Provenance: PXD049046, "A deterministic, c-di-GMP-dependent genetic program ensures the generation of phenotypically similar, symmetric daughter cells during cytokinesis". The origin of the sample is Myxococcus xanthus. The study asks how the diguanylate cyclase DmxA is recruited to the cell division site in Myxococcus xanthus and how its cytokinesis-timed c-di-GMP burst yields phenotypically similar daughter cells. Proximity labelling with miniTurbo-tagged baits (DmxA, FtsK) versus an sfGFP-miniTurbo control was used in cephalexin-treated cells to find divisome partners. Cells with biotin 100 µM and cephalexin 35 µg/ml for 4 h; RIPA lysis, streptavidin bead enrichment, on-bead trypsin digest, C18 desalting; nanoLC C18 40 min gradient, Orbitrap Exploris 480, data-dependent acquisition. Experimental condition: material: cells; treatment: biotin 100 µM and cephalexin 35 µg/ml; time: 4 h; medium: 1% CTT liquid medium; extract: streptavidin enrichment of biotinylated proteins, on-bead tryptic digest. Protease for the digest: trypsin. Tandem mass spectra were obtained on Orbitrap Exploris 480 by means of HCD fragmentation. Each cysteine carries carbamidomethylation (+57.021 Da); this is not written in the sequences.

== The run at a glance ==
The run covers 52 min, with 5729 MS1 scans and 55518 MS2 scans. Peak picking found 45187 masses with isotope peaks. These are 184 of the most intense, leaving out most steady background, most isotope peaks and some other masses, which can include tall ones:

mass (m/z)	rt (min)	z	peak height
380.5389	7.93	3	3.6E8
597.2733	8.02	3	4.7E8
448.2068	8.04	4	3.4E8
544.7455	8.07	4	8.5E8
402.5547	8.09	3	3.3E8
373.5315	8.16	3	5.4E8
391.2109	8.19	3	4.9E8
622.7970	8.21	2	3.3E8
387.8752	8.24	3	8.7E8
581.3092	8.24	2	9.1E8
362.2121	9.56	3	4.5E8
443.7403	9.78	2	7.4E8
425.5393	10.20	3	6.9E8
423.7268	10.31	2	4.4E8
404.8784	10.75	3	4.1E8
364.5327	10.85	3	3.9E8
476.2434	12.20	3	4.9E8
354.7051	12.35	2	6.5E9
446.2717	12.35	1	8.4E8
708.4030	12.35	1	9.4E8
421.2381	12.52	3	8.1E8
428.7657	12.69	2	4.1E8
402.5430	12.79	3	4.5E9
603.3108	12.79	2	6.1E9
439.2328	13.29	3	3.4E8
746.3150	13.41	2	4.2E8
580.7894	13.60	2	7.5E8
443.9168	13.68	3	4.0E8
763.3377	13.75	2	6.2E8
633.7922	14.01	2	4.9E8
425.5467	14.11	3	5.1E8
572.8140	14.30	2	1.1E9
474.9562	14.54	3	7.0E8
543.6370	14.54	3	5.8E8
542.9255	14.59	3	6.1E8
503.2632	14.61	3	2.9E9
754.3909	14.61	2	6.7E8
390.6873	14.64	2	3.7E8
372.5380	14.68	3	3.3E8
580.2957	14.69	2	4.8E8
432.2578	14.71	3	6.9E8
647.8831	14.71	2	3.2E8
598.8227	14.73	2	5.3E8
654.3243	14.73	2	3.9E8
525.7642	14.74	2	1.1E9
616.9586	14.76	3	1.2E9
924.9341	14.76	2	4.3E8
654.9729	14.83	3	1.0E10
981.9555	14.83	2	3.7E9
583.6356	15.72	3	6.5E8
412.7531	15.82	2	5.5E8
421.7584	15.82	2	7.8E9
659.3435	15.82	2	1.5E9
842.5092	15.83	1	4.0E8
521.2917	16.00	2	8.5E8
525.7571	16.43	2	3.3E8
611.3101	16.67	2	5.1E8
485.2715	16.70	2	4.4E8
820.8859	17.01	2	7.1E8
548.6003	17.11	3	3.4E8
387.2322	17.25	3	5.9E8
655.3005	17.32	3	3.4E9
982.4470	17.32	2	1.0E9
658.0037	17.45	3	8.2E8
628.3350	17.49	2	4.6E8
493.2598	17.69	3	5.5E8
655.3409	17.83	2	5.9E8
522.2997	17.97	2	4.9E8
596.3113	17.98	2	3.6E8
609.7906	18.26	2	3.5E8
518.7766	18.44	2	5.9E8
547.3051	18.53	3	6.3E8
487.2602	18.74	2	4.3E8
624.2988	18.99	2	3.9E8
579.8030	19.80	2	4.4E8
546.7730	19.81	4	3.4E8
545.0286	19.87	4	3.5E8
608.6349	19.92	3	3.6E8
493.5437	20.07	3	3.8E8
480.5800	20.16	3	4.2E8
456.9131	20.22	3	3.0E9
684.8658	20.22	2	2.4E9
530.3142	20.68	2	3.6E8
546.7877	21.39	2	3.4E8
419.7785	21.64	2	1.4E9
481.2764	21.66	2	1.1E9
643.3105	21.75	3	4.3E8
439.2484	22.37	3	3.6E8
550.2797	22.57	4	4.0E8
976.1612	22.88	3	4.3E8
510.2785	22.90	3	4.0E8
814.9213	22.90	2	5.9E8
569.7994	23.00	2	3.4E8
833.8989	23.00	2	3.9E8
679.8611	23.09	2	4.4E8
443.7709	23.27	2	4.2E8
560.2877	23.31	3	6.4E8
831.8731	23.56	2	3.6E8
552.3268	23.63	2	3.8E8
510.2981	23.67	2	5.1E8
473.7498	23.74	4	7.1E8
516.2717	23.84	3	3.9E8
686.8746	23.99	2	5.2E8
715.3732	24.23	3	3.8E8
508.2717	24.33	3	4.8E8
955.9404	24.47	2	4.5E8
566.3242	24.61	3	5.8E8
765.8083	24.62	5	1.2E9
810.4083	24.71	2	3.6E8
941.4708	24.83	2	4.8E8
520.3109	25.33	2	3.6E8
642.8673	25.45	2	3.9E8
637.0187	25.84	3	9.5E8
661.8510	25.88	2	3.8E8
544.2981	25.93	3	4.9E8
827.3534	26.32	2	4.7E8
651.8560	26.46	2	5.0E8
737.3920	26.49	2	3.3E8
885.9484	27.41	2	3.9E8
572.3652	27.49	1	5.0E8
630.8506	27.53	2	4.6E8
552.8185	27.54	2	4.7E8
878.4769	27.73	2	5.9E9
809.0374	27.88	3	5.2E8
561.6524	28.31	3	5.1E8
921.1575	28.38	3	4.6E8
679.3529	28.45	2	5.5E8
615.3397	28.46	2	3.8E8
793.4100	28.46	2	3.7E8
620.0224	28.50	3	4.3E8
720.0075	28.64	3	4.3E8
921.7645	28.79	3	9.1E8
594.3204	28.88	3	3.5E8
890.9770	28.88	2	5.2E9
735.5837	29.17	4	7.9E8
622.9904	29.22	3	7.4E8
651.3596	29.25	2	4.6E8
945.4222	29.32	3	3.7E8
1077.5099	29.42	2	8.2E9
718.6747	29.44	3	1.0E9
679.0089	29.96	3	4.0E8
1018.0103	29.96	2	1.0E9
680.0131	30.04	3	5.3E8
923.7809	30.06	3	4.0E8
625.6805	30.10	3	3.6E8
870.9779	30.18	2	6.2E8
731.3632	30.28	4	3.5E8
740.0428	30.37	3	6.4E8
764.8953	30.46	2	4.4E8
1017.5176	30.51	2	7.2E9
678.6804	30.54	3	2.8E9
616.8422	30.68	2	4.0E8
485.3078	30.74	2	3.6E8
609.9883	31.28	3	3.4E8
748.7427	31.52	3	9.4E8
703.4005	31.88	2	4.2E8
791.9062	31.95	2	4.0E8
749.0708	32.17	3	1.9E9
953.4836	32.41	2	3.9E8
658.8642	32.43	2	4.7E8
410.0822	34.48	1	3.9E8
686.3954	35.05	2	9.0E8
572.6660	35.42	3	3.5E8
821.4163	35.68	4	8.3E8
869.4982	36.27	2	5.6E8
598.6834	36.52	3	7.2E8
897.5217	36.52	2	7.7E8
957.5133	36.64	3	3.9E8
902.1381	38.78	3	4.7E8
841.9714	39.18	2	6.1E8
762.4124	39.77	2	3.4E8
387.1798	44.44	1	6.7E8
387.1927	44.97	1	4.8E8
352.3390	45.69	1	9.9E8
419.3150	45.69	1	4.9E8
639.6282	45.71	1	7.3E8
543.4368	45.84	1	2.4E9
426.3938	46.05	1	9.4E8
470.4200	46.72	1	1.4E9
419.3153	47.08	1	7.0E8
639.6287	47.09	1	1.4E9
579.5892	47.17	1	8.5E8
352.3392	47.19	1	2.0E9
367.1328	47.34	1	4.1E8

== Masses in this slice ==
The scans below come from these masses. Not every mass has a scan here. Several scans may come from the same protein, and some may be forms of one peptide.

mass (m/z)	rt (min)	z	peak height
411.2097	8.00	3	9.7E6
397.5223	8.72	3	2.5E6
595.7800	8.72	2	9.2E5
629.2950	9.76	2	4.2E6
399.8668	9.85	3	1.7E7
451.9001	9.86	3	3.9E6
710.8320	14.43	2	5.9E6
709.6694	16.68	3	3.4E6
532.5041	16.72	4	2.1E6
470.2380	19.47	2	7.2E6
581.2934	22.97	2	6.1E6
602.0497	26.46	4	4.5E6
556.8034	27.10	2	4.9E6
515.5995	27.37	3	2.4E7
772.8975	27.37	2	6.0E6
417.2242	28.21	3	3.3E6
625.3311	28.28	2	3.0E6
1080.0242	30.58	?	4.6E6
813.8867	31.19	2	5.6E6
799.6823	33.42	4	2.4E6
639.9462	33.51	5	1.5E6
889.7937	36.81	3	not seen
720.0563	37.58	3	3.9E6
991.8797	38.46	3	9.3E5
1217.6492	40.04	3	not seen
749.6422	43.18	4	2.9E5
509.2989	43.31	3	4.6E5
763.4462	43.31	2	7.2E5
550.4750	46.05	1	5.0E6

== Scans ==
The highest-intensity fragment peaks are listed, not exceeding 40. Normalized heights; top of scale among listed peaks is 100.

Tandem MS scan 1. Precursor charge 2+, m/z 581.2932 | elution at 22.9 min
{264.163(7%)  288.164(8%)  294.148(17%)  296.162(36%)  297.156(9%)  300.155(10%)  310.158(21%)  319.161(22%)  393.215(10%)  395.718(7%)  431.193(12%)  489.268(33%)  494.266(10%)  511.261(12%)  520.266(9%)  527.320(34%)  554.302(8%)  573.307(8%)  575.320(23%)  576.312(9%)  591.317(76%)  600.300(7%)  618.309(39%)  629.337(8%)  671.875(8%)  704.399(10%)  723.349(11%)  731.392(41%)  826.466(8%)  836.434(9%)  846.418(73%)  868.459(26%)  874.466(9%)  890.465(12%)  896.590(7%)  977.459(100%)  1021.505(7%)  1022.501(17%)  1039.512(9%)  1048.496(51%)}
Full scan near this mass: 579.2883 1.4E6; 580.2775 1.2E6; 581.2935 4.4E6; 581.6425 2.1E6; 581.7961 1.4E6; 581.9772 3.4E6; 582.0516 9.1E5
Explained peaks: {"319.16": "y3", "489.27": "y5", "618.31": "y6", "731.39": "y7", "846.42": "y8", "977.46": "y9", "1048.50": "y10", "431.19": "b4", "600.30": "y6-H2O", "300.16": "int IEG"}
Best match: LAMDIEGLGDK (confident, 99%)

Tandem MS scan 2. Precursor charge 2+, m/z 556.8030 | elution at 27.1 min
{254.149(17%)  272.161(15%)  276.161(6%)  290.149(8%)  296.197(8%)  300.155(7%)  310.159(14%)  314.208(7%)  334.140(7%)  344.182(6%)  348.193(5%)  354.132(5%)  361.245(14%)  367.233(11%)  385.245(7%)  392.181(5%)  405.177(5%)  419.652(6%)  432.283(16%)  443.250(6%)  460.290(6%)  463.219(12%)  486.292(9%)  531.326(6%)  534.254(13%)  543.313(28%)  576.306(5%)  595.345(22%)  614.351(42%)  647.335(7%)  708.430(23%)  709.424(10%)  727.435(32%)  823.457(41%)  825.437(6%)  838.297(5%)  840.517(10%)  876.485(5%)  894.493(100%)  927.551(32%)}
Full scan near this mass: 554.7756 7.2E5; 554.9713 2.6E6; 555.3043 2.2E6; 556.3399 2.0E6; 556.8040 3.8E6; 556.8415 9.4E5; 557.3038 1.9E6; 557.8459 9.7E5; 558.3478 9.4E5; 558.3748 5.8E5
Explained peaks: {"361.25": "y3", "432.28": "y4", "595.35": "y5", "708.43": "y6", "823.46": "y7", "894.49": "y8", "290.15": "b3", "405.18": "b4", "876.49": "y8-H2O", "300.16": "int ADL", "334.14": "int FAD", "348.19": "int LYA", "392.18": "int DLY", "463.22": "int ADLY"}
Best match: AFADLYALTK (confident, 99%)
Looks chimeric with: ALSLLAGPLEK [z=2] - b3 272.16, b4 385.25, y4 486.29, y5 543.31, y6 614.35, y7 727.44, y8 840.52, y9 927.55

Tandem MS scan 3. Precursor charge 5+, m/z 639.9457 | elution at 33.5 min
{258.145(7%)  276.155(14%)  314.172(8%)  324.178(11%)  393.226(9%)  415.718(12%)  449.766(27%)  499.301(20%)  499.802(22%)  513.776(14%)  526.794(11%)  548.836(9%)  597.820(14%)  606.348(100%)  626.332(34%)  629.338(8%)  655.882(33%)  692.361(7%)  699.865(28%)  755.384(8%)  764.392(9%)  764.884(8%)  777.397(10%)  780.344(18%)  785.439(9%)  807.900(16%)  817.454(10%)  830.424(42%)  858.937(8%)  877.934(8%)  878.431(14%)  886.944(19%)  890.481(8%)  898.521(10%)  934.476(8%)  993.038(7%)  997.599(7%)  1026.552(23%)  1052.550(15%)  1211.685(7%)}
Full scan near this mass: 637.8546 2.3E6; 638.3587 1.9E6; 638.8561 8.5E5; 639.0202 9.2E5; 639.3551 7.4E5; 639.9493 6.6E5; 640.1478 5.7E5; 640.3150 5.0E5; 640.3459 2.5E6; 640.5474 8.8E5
Explained peaks: {"276.16": "y2", "830.42": "y7", "415.72": "y7(2+)", "1026.55": "y9", "513.78": "y9(2+)", "597.82": "y11(2+)", "626.33": "y12(2+)", "699.87": "y13(2+)", "764.39": "y14(2+)", "807.90": "y15(2+)", "886.94": "y17(2+)", "785.44": "b8", "393.23": "b8(2+)", "898.52": "b9", "449.77": "b9(2+)", "997.60": "b10", "499.30": "b10(2+)", "548.84": "b11(2+)", "1211.69": "b12", "606.35": "b12(2+)", "655.88": "b13(2+)", "258.15": "y2-H2O", "755.38": "y14-H2O(2+)", "877.93": "y17-H2O(2+)", "878.43": "y17-NH3(2+)", "934.48": "y18-H2O(2+)", "890.48": "b18-H2O(2+)", "314.17": "int VVD", "499.80": "b10(2+) isotope"}
Best match: AVVAHHAVLVVDVLGTSEFGPAPVPDKVDEK (confident, 99%)

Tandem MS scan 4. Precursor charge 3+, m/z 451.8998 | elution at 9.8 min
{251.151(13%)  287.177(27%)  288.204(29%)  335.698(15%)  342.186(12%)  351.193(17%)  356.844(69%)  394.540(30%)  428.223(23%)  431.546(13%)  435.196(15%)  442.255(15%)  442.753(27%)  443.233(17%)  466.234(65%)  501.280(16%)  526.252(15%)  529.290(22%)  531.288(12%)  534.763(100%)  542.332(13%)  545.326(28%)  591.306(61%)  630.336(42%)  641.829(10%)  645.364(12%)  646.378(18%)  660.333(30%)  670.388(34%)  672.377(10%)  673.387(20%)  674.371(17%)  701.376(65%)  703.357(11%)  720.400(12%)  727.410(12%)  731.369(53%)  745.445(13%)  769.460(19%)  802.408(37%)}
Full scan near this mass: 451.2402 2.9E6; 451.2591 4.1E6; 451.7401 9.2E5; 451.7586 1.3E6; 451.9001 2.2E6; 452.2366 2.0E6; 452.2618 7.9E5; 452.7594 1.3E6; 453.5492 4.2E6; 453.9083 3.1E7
Explained peaks: {"287.18": "y4(2+)", "466.23": "y7(2+)", "534.76": "y8(2+)", "356.84": "y8(3+)", "591.31": "y9(2+)", "394.54": "y9(3+)", "641.83": "y10(2+)", "428.22": "y10(3+)", "526.25": "y8-NH3(2+)"}
Best match: ATLHNEDELRR (confident, 99%)

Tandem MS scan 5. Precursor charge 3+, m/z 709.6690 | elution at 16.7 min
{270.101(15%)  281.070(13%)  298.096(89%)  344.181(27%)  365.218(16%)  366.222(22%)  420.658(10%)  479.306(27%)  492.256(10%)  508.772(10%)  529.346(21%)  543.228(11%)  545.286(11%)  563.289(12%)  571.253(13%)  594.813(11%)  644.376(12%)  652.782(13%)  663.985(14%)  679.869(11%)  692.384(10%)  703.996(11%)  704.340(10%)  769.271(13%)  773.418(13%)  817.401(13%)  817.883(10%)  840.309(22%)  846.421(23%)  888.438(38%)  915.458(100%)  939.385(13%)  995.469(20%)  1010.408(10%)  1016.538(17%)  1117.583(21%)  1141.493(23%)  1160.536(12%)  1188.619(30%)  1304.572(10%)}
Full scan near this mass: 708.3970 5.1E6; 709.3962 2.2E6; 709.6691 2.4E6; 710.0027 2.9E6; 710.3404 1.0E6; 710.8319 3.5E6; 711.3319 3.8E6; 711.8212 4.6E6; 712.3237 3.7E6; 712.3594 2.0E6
Explained peaks: {"529.35": "y5", "644.38": "y6", "773.42": "y7", "888.44": "y8", "1016.54": "y9", "508.77": "y9(2+)", "1117.58": "y10", "1188.62": "y11", "594.81": "y11(2+)", "679.87": "y13(2+)", "817.40": "y15(2+)", "915.46": "y17(2+)", "995.47": "y18(2+)", "663.99": "y18(3+)", "298.10": "b2", "769.27": "b6", "840.31": "b7", "420.66": "b7(2+)", "939.39": "b8", "1010.41": "b9", "270.10": "a2", "704.00": "prec-NH3(3+)"}
Best match: HCPVCDAVATKDEDGAIIR (confident, 99%)

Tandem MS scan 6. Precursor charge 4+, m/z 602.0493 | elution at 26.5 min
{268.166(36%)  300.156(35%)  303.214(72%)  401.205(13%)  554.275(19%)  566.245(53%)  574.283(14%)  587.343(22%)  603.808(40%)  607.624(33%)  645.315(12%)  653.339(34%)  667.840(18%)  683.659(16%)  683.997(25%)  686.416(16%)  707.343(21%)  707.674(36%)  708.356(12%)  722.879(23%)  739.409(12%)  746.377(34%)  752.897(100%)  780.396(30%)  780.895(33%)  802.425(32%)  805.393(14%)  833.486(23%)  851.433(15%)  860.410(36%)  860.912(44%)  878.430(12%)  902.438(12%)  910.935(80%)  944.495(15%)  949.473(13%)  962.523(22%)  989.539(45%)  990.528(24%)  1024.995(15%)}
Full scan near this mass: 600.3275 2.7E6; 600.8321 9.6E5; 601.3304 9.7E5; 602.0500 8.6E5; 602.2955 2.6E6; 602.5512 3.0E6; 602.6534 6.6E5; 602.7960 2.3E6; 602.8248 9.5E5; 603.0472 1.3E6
Explained peaks: {"303.21": "y2", "944.50": "y7", "722.88": "y12(2+)", "780.40": "y13(2+)", "860.41": "y14(2+)", "910.94": "y15(2+)", "607.62": "y15(3+)", "645.32": "y16(3+)", "1025.00": "y17(2+)", "683.66": "y17(3+)", "707.34": "y18(3+)", "268.17": "b3-H2O", "300.16": "int LAD", "401.21": "int TLAD", "684.00": "y17(3+) isotope", "707.67": "y18(3+) isotope", "780.90": "y13(2+) isotope", "860.91": "y14(2+) isotope"}
Best match: ATLADITCDSDGKIEHFIDKR (fairly confident, 90%)

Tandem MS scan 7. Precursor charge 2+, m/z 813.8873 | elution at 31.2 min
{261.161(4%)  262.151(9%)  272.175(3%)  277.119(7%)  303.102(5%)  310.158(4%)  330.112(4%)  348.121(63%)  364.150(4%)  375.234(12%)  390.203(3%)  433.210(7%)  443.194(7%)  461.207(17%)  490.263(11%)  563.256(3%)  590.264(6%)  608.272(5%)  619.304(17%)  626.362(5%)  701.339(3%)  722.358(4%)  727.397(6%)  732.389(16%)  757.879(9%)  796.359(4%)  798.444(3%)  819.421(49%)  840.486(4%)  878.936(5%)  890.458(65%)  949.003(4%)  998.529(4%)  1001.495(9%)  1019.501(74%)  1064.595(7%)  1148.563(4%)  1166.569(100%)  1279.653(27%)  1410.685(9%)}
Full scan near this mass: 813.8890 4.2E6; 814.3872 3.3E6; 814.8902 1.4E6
Explained peaks: {"262.15": "y2", "375.23": "y3", "490.26": "y4", "619.30": "y5", "732.39": "y6", "819.42": "y7", "890.46": "y8", "1019.50": "y9", "1166.57": "y10", "1279.65": "y11", "1410.69": "y12", "348.12": "b3", "461.21": "b4", "608.27": "b5", "1001.50": "y9-H2O", "1148.56": "y10-H2O", "330.11": "b3-H2O", "443.19": "b4-H2O", "590.26": "b5-H2O", "433.21": "a4", "261.16": "int LF", "277.12": "int FE", "390.20": "int LFE"}
Best match: SEMLFEASLEDISR (confident, 99%)

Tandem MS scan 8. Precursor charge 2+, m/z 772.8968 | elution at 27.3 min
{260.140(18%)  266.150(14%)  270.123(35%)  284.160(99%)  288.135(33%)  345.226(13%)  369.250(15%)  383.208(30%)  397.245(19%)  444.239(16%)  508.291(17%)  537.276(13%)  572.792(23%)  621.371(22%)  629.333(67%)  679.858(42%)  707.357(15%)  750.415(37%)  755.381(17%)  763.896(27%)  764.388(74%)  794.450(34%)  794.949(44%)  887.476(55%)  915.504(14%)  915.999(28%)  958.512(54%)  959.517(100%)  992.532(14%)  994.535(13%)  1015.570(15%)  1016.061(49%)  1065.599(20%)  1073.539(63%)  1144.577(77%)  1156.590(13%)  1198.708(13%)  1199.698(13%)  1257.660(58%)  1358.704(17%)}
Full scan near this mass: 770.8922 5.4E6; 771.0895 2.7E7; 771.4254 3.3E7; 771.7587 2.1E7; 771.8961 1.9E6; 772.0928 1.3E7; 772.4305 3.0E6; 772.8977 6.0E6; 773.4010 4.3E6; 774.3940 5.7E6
Explained peaks: {"345.23": "y3", "508.29": "y4", "621.37": "y5", "750.42": "y6", "887.48": "y7", "444.24": "y7(2+)", "958.51": "y8", "1073.54": "y9", "537.28": "y9(2+)", "1144.58": "y10", "572.79": "y10(2+)", "1257.66": "y11", "629.33": "y11(2+)", "1358.70": "y12", "679.86": "y12(2+)", "288.14": "b2", "270.12": "b2-H2O", "383.21": "b3-H2O", "260.14": "a2", "763.90": "prec-H2O(2+)", "764.39": "prec-NH3(2+)"}
Best match: WTLADAHELYGIR (confident, 99%)

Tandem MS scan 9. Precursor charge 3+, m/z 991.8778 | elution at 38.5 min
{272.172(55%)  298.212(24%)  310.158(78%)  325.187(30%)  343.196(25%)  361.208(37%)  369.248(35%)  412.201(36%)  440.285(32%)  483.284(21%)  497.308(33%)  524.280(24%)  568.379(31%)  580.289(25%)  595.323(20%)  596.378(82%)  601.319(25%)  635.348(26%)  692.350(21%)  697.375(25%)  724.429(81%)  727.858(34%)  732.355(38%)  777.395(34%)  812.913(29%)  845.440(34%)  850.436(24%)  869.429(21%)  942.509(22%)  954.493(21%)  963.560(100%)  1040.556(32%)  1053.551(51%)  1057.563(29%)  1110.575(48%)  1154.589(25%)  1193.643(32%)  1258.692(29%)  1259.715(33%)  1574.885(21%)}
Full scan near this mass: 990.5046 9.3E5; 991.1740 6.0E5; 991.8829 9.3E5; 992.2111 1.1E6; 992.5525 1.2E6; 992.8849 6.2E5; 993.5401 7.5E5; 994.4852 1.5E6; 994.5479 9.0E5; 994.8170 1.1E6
Explained peaks: {"361.21": "y4", "1057.56": "y9", "298.21": "b3", "369.25": "b4", "440.29": "b5", "497.31": "b6", "596.38": "b7", "724.43": "b8", "963.56": "b11", "343.20": "y4-H2O", "1040.56": "y9-NH3", "568.38": "a7", "325.19": "int VQP"}
Best match: ALLAAGVQPAAPQVATGGPFVGK(bio)SVVLTGA (tentative, 40%); alternatively none of these (tentative, 60%)

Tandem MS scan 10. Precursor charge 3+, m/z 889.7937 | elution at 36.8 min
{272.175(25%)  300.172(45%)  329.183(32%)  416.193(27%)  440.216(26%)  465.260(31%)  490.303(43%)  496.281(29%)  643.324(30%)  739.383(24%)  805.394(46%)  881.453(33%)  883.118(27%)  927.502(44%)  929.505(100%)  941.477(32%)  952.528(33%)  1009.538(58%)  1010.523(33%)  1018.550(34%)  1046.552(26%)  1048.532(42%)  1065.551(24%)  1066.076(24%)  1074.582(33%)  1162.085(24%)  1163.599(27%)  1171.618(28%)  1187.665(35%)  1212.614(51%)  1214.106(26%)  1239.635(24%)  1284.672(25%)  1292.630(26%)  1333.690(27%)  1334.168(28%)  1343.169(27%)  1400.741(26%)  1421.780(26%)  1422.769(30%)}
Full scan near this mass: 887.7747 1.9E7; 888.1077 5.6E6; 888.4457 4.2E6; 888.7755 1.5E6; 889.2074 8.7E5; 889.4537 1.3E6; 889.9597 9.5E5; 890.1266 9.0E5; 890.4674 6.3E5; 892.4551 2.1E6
Explained peaks: {"490.30": "y4", "929.51": "y9", "465.26": "y9(2+)", "927.50": "b9", "1074.58": "b10", "1187.67": "b11", "1333.69": "b12-NH3", "440.22": "int PGEGV"}
Best match: MTAARPLSVFLYECVPGEGVPVFK (tentative, 60%); alternatively none of these (tentative, 40%)

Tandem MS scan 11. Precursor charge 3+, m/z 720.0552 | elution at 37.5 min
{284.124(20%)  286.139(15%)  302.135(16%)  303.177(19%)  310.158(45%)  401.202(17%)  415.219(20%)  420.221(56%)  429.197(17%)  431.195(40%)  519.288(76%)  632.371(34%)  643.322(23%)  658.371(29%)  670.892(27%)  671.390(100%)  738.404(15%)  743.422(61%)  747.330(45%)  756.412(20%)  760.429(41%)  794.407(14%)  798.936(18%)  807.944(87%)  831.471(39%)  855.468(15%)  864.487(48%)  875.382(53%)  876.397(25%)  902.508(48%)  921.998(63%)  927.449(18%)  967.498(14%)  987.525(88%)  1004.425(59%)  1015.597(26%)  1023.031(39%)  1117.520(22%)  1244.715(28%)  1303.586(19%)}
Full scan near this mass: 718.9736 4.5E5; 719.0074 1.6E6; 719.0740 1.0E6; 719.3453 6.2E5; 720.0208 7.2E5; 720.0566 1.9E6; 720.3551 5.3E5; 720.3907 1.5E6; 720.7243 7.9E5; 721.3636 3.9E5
Explained peaks: {"420.22": "y4", "519.29": "y5", "632.37": "y6", "760.43": "y7", "831.47": "y8", "902.51": "y9", "1015.60": "y10", "658.37": "y13(2+)", "743.42": "y15(2+)", "807.94": "y16(2+)", "864.49": "y17(2+)", "922.00": "y18(2+)", "987.53": "y19(2+)", "1023.03": "y20(2+)", "431.20": "b4", "798.94": "y16-H2O(2+)", "855.47": "y17-H2O(2+)", "286.14": "int LGD"}
Best match: LAMDIEGLGDKLAAQLVSTGR (confident, 99%)
Looks chimeric with: ATEVLELVDALEQDDDVQR [z=3] - b3 302.14, y2 303.18, b4 401.20, y6 747.33, b7 756.41, y7 875.38, y8 1004.43

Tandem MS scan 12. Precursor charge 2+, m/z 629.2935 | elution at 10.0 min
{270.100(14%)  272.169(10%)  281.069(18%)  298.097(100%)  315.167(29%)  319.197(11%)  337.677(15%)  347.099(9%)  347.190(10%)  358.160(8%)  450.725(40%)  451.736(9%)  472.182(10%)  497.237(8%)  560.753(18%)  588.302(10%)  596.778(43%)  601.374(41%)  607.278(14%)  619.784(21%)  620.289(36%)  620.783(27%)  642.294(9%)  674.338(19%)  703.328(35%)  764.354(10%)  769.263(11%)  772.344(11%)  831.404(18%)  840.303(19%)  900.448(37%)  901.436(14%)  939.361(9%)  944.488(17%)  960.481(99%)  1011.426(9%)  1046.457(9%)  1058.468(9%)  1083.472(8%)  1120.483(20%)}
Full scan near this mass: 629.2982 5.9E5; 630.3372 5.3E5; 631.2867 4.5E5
Relative to scan 5, this peptide measures about 869.41 Da lighter. Recurring here: that scan's b2, b6 and b7. Shifted by that mass, divided by the ion's charge: that scan's y18(2+) to 560.75 (y10(2+) here).
Explained peaks: {"319.20": "y3", "764.35": "y7", "960.48": "y9", "1120.48": "y10", "560.75": "y10(2+)", "298.10": "b2", "769.26": "b6", "840.30": "b7", "939.36": "b8", "270.10": "a2", "620.29": "prec-H2O(2+)", "620.78": "prec-NH3(2+)", "347.10": "int CDA", "472.18": "int PVCD"}
Best match: HCPVCDAVATK (fairly confident, 90%)

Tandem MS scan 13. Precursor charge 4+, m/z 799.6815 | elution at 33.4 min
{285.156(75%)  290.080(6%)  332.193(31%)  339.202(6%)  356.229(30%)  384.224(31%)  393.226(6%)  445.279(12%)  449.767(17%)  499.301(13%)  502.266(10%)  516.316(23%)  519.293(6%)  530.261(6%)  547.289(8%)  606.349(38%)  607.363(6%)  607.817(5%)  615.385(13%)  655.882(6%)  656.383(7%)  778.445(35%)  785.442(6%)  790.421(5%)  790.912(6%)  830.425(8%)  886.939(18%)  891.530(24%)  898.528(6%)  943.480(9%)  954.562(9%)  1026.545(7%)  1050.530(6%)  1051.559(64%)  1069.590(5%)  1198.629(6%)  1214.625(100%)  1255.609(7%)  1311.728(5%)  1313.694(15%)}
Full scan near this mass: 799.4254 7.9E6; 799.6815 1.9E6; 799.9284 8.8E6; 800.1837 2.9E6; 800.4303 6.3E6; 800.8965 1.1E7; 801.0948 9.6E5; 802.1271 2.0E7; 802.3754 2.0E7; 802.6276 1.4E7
The same neutral mass as scan 3, in a different charge state and at about the same time. Shared peaks include scan 3's b9, b9(2+), b10(2+), b12(2+), b13(2+), y7, y9 and y17(2+).
Explained peaks: {"830.43": "y7", "1026.55": "y9", "886.94": "y17(2+)", "943.48": "y18(2+)", "1050.53": "y20(2+)", "785.44": "b8", "393.23": "b8(2+)", "898.53": "b9", "449.77": "b9(2+)", "499.30": "b10(2+)", "606.35": "b12(2+)", "655.88": "b13(2+)", "656.38": "b13(2+) isotope"}
Best match: AVVAHHAVLVVDVLGTSEFGPAPVPDKVDEK (fairly confident, 90%)
Looks chimeric with: GLNVYCIYVAIGQK [z=2] - b3 285.16, y3 332.19, b4 384.22, y4 445.28, y5 516.32, b5 547.29, y6 615.39, y7 778.45, y8 891.53, y9 1051.56, y10 1214.63, y11 1313.69

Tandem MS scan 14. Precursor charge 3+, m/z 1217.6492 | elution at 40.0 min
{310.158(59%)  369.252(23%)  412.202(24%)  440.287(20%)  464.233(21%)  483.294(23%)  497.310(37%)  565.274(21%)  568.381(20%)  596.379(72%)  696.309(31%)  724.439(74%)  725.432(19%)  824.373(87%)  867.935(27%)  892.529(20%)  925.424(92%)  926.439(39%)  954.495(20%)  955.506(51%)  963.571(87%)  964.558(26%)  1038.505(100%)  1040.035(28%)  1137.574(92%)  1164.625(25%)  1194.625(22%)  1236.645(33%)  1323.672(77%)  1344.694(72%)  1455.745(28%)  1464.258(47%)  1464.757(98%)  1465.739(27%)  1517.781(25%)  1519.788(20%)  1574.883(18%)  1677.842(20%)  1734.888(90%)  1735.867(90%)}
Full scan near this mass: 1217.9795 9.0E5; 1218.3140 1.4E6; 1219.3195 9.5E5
Explained peaks: {"464.23": "y4", "565.27": "y5", "696.31": "y6", "824.37": "y8", "925.42": "y9", "1038.51": "y10", "1137.57": "y11", "1236.65": "y12", "1323.67": "y13", "1677.84": "y14", "1734.89": "y15", "867.94": "y15(2+)", "1344.69": "y25(2+)", "1464.26": "y28(2+)", "369.25": "b4", "440.29": "b5", "497.31": "b6", "596.38": "b7", "724.44": "b8", "892.53": "b10", "963.57": "b11", "1164.63": "b23(2+)", "1455.75": "y28-NH3(2+)", "1519.79": "y29-NH3(2+)", "568.38": "a7", "412.20": "int GK(bio)", "1464.76": "y28(2+) isotope"}
Best match: ALLAAGVQPAAPQVATGGPFVGK(bio)SVVLTGAMTGMTR (fairly confident, 90%)

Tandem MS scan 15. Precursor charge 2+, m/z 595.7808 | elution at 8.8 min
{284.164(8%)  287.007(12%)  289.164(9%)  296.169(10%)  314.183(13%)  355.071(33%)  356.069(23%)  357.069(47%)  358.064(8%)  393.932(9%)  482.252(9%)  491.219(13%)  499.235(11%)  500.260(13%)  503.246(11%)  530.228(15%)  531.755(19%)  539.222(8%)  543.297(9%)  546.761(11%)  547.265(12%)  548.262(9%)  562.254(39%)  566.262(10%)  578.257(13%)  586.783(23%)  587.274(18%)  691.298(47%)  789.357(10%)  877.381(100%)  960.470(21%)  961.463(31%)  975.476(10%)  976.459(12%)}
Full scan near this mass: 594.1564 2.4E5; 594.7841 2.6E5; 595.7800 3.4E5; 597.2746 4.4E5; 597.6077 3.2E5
Explained peaks: {"491.22": "y5", "562.25": "y6", "691.30": "y7", "877.38": "y8", "503.25": "y9(2+)", "531.76": "y10(2+)", "314.18": "b4", "500.26": "b5", "296.17": "b4-H2O", "482.25": "b5-H2O", "586.78": "prec-H2O(2+)", "587.27": "prec-NH3(2+)"}
Best match: GAGKWEASGGDR (confident, 99%)

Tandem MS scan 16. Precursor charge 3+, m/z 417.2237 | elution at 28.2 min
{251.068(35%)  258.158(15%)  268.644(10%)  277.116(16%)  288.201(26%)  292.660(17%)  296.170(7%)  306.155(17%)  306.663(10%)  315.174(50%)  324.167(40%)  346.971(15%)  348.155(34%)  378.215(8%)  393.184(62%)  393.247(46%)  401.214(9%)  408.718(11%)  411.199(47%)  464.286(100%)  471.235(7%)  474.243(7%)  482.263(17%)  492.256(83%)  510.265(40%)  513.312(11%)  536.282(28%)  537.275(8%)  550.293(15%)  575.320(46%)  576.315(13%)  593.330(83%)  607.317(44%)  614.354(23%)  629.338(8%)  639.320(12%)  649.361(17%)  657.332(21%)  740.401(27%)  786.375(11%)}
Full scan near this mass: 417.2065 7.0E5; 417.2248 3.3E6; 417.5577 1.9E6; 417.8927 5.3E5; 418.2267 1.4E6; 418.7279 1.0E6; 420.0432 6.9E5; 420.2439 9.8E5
Explained peaks: {"393.25": "y3", "464.29": "y4", "593.33": "y5", "740.40": "y6", "324.17": "b3", "411.20": "b4", "510.27": "b5", "657.33": "b6", "786.38": "b7", "575.32": "y5-H2O", "306.16": "b3-H2O", "393.18": "b4-H2O", "492.26": "b5-H2O", "639.32": "b6-H2O", "296.17": "a3", "629.34": "a6", "277.12": "int FE", "348.16": "int FEA", "471.24": "int HSVF"}
Best match: SVHSVFEAFVK (confident, 99%)

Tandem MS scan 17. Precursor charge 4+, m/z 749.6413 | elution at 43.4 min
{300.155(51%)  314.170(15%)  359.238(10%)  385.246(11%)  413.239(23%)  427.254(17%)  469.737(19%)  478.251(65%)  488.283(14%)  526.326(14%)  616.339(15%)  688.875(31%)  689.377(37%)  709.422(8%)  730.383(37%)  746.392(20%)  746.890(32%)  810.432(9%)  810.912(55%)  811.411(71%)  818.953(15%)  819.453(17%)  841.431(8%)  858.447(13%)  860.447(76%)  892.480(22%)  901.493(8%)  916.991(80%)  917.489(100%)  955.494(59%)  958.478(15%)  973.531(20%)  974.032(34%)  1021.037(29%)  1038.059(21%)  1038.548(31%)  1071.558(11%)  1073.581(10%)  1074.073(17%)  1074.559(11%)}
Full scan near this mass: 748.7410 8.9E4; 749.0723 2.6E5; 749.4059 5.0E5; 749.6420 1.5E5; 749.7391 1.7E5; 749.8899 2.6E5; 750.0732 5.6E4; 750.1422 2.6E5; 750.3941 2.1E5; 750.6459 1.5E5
Explained peaks: {"359.24": "y3", "488.28": "y4", "616.34": "y5", "730.38": "y6", "858.45": "y7", "955.49": "y8", "478.25": "y8(2+)", "709.42": "b7", "818.95": "b15(2+)", "892.48": "b16(2+)", "1021.04": "b18(2+)", "300.16": "y5-NH3(2+)", "469.74": "y8-NH3(2+)", "810.43": "b15-NH3(2+)", "314.17": "int EAI", "819.45": "b15(2+) isotope"}
Best match: VKDVGPIMAQVIHTFFQEPQNQEAIR (fairly confident, 90%)

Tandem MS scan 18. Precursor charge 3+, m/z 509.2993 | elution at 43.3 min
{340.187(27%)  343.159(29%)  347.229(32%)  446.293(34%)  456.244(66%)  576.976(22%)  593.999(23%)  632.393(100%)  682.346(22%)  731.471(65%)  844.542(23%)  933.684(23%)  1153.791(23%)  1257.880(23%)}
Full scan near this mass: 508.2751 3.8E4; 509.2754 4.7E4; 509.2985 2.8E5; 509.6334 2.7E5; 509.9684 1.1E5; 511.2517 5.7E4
Explained peaks: {"347.23": "y3", "446.29": "y4", "632.39": "y6", "731.47": "y7", "844.54": "y8", "343.16": "b4", "456.24": "b5", "682.35": "b7", "340.19": "int IPE"}
Best match: AGDVIPEIVSVVLSK (confident, 99%)

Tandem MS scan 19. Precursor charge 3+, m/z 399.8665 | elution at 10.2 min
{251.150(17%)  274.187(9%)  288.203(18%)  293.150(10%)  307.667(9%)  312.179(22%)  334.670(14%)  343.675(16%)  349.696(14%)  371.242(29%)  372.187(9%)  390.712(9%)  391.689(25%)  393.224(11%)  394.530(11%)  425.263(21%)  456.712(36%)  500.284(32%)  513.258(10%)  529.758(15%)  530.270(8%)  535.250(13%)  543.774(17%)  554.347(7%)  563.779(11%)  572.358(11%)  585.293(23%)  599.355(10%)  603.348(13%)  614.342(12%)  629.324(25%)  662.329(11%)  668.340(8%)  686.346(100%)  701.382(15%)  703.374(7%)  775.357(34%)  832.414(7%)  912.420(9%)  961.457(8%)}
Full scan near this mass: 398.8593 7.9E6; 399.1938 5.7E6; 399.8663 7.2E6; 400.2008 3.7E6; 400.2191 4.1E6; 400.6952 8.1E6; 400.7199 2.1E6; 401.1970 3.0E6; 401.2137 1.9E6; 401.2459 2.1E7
Compared with scan 4, this peptide measures about 156.10 Da lighter. Moved by the same mass, divided by the ion's charge: scan 4's y8(2+) to 456.71 (y7(2+) here), y9(2+) to 513.26 (y8(2+) here), y10(2+) to 563.78 (y9(2+) here).
Explained peaks: {"288.20": "y2", "775.36": "y6", "912.42": "y7", "456.71": "y7(2+)", "513.26": "y8(2+)", "563.78": "y9(2+)"}
Best match: ATLHNEDELR (confident, 99%)
Looks chimeric with: LGEEPVR [z=2] - y2 274.19, y3 371.24, y4 500.28, y5 629.32, y6 686.35

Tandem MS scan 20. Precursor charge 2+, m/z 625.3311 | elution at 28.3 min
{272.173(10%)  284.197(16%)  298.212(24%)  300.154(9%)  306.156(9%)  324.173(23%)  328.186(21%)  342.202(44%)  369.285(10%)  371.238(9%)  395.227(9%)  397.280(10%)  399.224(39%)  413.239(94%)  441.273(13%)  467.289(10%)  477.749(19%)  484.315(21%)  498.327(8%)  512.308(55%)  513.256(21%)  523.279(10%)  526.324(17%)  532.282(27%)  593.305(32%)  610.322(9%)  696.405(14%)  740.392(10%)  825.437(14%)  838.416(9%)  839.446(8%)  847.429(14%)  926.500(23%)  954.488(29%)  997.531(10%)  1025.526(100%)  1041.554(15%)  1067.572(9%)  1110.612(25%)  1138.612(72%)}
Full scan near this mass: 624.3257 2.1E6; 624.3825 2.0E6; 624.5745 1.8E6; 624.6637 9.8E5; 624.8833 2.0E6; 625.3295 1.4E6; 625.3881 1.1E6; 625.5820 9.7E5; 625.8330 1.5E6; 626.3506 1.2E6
Explained peaks: {"740.39": "y6", "926.50": "y8", "532.28": "y9(2+)", "324.17": "b3", "523.28": "y9-H2O(2+)", "306.16": "b3-H2O"}
Best match: SVHSVFEAFVK (fairly confident, 90%)

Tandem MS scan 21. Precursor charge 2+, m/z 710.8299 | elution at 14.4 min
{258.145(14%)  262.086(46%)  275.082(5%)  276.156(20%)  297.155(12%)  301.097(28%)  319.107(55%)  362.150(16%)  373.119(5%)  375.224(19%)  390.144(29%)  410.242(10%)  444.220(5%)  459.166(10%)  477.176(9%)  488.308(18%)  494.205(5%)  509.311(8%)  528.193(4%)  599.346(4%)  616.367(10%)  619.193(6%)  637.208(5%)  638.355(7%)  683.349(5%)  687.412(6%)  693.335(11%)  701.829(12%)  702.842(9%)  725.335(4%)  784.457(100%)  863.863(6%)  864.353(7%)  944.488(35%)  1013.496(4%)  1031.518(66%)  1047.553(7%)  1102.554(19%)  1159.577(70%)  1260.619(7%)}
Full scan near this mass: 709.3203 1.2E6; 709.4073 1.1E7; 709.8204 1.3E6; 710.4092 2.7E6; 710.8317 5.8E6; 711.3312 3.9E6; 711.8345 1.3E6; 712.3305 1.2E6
Explained peaks: {"276.16": "y2", "375.22": "y3", "488.31": "y4", "616.37": "y5", "784.46": "y7", "944.49": "y8", "1031.52": "y9", "1102.55": "y10", "1159.58": "y11", "1260.62": "y12", "262.09": "b2", "319.11": "b3", "390.14": "b4", "477.18": "b5", "637.21": "b6", "258.15": "y2-H2O", "599.35": "y5-NH3", "301.10": "b3-H2O", "459.17": "b5-H2O", "619.19": "b6-H2O", "362.15": "a4", "701.83": "prec-H2O(2+)", "297.16": "int PAQ", "410.24": "int PAQL", "509.31": "int PAQLV", "638.36": "int PAQLVE"}
Best match: CTGASCPAQLVEK (confident, 99%)

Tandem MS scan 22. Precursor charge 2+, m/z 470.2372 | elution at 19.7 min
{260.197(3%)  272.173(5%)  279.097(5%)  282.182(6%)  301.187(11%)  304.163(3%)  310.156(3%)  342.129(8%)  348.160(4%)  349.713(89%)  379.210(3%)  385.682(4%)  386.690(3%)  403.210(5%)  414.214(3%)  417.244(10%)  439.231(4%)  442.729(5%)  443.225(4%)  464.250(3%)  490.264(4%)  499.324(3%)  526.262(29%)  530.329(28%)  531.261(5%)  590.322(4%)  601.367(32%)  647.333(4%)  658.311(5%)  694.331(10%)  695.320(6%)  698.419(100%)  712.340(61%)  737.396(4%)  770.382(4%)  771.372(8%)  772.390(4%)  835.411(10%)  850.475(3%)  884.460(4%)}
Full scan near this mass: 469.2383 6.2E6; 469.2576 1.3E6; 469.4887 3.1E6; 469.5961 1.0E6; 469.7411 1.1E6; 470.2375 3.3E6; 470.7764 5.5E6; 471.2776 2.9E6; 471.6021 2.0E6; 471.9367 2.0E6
Explained peaks: {"439.23": "y3", "526.26": "y4", "712.34": "y5", "414.21": "b3", "694.33": "y5-H2O", "695.32": "y5-NH3", "348.16": "y5-NH3(2+)"}
Best match: NLWSTYR (fairly confident, 95%)
Looks chimeric with: LEPALLER [z=2] - y2 304.16, y3 417.24, y4 530.33, y5 601.37, y6 698.42

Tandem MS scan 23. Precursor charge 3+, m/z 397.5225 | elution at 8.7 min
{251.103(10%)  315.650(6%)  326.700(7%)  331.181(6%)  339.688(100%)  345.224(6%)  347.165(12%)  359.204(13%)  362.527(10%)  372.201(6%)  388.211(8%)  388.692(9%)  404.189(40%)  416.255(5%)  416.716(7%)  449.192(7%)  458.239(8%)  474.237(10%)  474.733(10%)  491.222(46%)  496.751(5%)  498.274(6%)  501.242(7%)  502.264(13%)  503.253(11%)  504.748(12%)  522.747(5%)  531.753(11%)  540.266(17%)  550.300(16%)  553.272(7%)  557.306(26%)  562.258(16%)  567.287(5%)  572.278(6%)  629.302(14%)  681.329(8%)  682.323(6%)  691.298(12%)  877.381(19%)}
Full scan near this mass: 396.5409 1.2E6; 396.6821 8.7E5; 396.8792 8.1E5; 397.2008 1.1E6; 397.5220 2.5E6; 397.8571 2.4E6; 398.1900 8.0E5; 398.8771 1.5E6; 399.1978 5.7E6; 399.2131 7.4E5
The same neutral mass as scan 15, at another charge and at about the same time. Recurring here: that scan's y5, y6, y7, y8 and y10(2+).
Explained peaks: {"347.17": "y3", "404.19": "y4", "491.22": "y5", "562.26": "y6", "691.30": "y7", "877.38": "y8", "531.75": "y10(2+)", "629.30": "b6", "522.75": "y10-H2O(2+)", "372.20": "int GKW", "501.24": "int GKWE"}
Best match: GAGKWEASGGDR (confident, 99%)

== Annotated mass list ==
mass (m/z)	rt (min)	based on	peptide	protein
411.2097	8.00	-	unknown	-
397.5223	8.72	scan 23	GAGKWEASGGDR	speA
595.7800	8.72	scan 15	GAGKWEASGGDR	speA
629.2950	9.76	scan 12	HCPVCDAVATK	ligA
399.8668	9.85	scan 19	ATLHNEDELR	ligA
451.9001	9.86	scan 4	ATLHNEDELRR	ligA
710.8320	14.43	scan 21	CTGASCPAQLVEK	ligA
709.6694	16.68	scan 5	HCPVCDAVATKDEDGAIIR	ligA
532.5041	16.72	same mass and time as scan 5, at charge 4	HCPVCDAVATKDEDGAIIR	ligA
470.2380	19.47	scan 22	NLWSTYR	speA
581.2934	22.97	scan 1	LAMDIEGLGDK	ligA
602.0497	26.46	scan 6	ATLADITCDSDGKIEHFIDKR	speA
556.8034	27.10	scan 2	AFADLYALTK	ligA
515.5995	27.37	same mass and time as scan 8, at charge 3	WTLADAHELYGIR	speA
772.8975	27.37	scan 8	WTLADAHELYGIR	speA
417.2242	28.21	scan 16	SVHSVFEAFVK	lon1
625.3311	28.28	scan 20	SVHSVFEAFVK	lon1
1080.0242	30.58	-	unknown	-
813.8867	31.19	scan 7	SEMLFEASLEDISR	ligA
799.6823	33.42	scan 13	AVVAHHAVLVVDVLGTSEFGPAPVPDKVDEK	speA
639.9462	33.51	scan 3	AVVAHHAVLVVDVLGTSEFGPAPVPDKVDEK	speA
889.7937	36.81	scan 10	MTAARPLSVFLYECVPGEGVPVFK (uncertain)	ligA, if the peptide is right
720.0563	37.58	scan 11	LAMDIEGLGDKLAAQLVSTGR	ligA
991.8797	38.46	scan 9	ALLAAGVQPAAPQVATGGPFVGK(bio)SVVLTGA (only a guess)	ligA, if the peptide is right
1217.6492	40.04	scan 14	ALLAAGVQPAAPQVATGGPFVGK(bio)SVVLTGAMTGMTR	ligA
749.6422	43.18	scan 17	VKDVGPIMAQVIHTFFQEPQNQEAIR	ligA
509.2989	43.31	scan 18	AGDVIPEIVSVVLSK	ligA
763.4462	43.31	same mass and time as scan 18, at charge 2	AGDVIPEIVSVVLSK	ligA
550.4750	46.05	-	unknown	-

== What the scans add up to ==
- Scans 1, 2, 4, 5, 7, 11, 12, 14, 17, 18, 19 and 21: 12 peptides of DNA ligase (ligA, Q1D0P7). These scans cover residues 360-370, 384-398, 411-442, 450-470, 473-482 and 538-613 of its 672 residues. Scans 9 and 10 may belong here too.
- Scans 3, 6, 8, 13, 15, 22 and 23: 5 peptides of Biosynthetic arginine decarboxylase (speA, Q1D8R4). These scans cover residues 30-42, 230-241, 365-395, 402-408 and 518-538 of its 696 residues.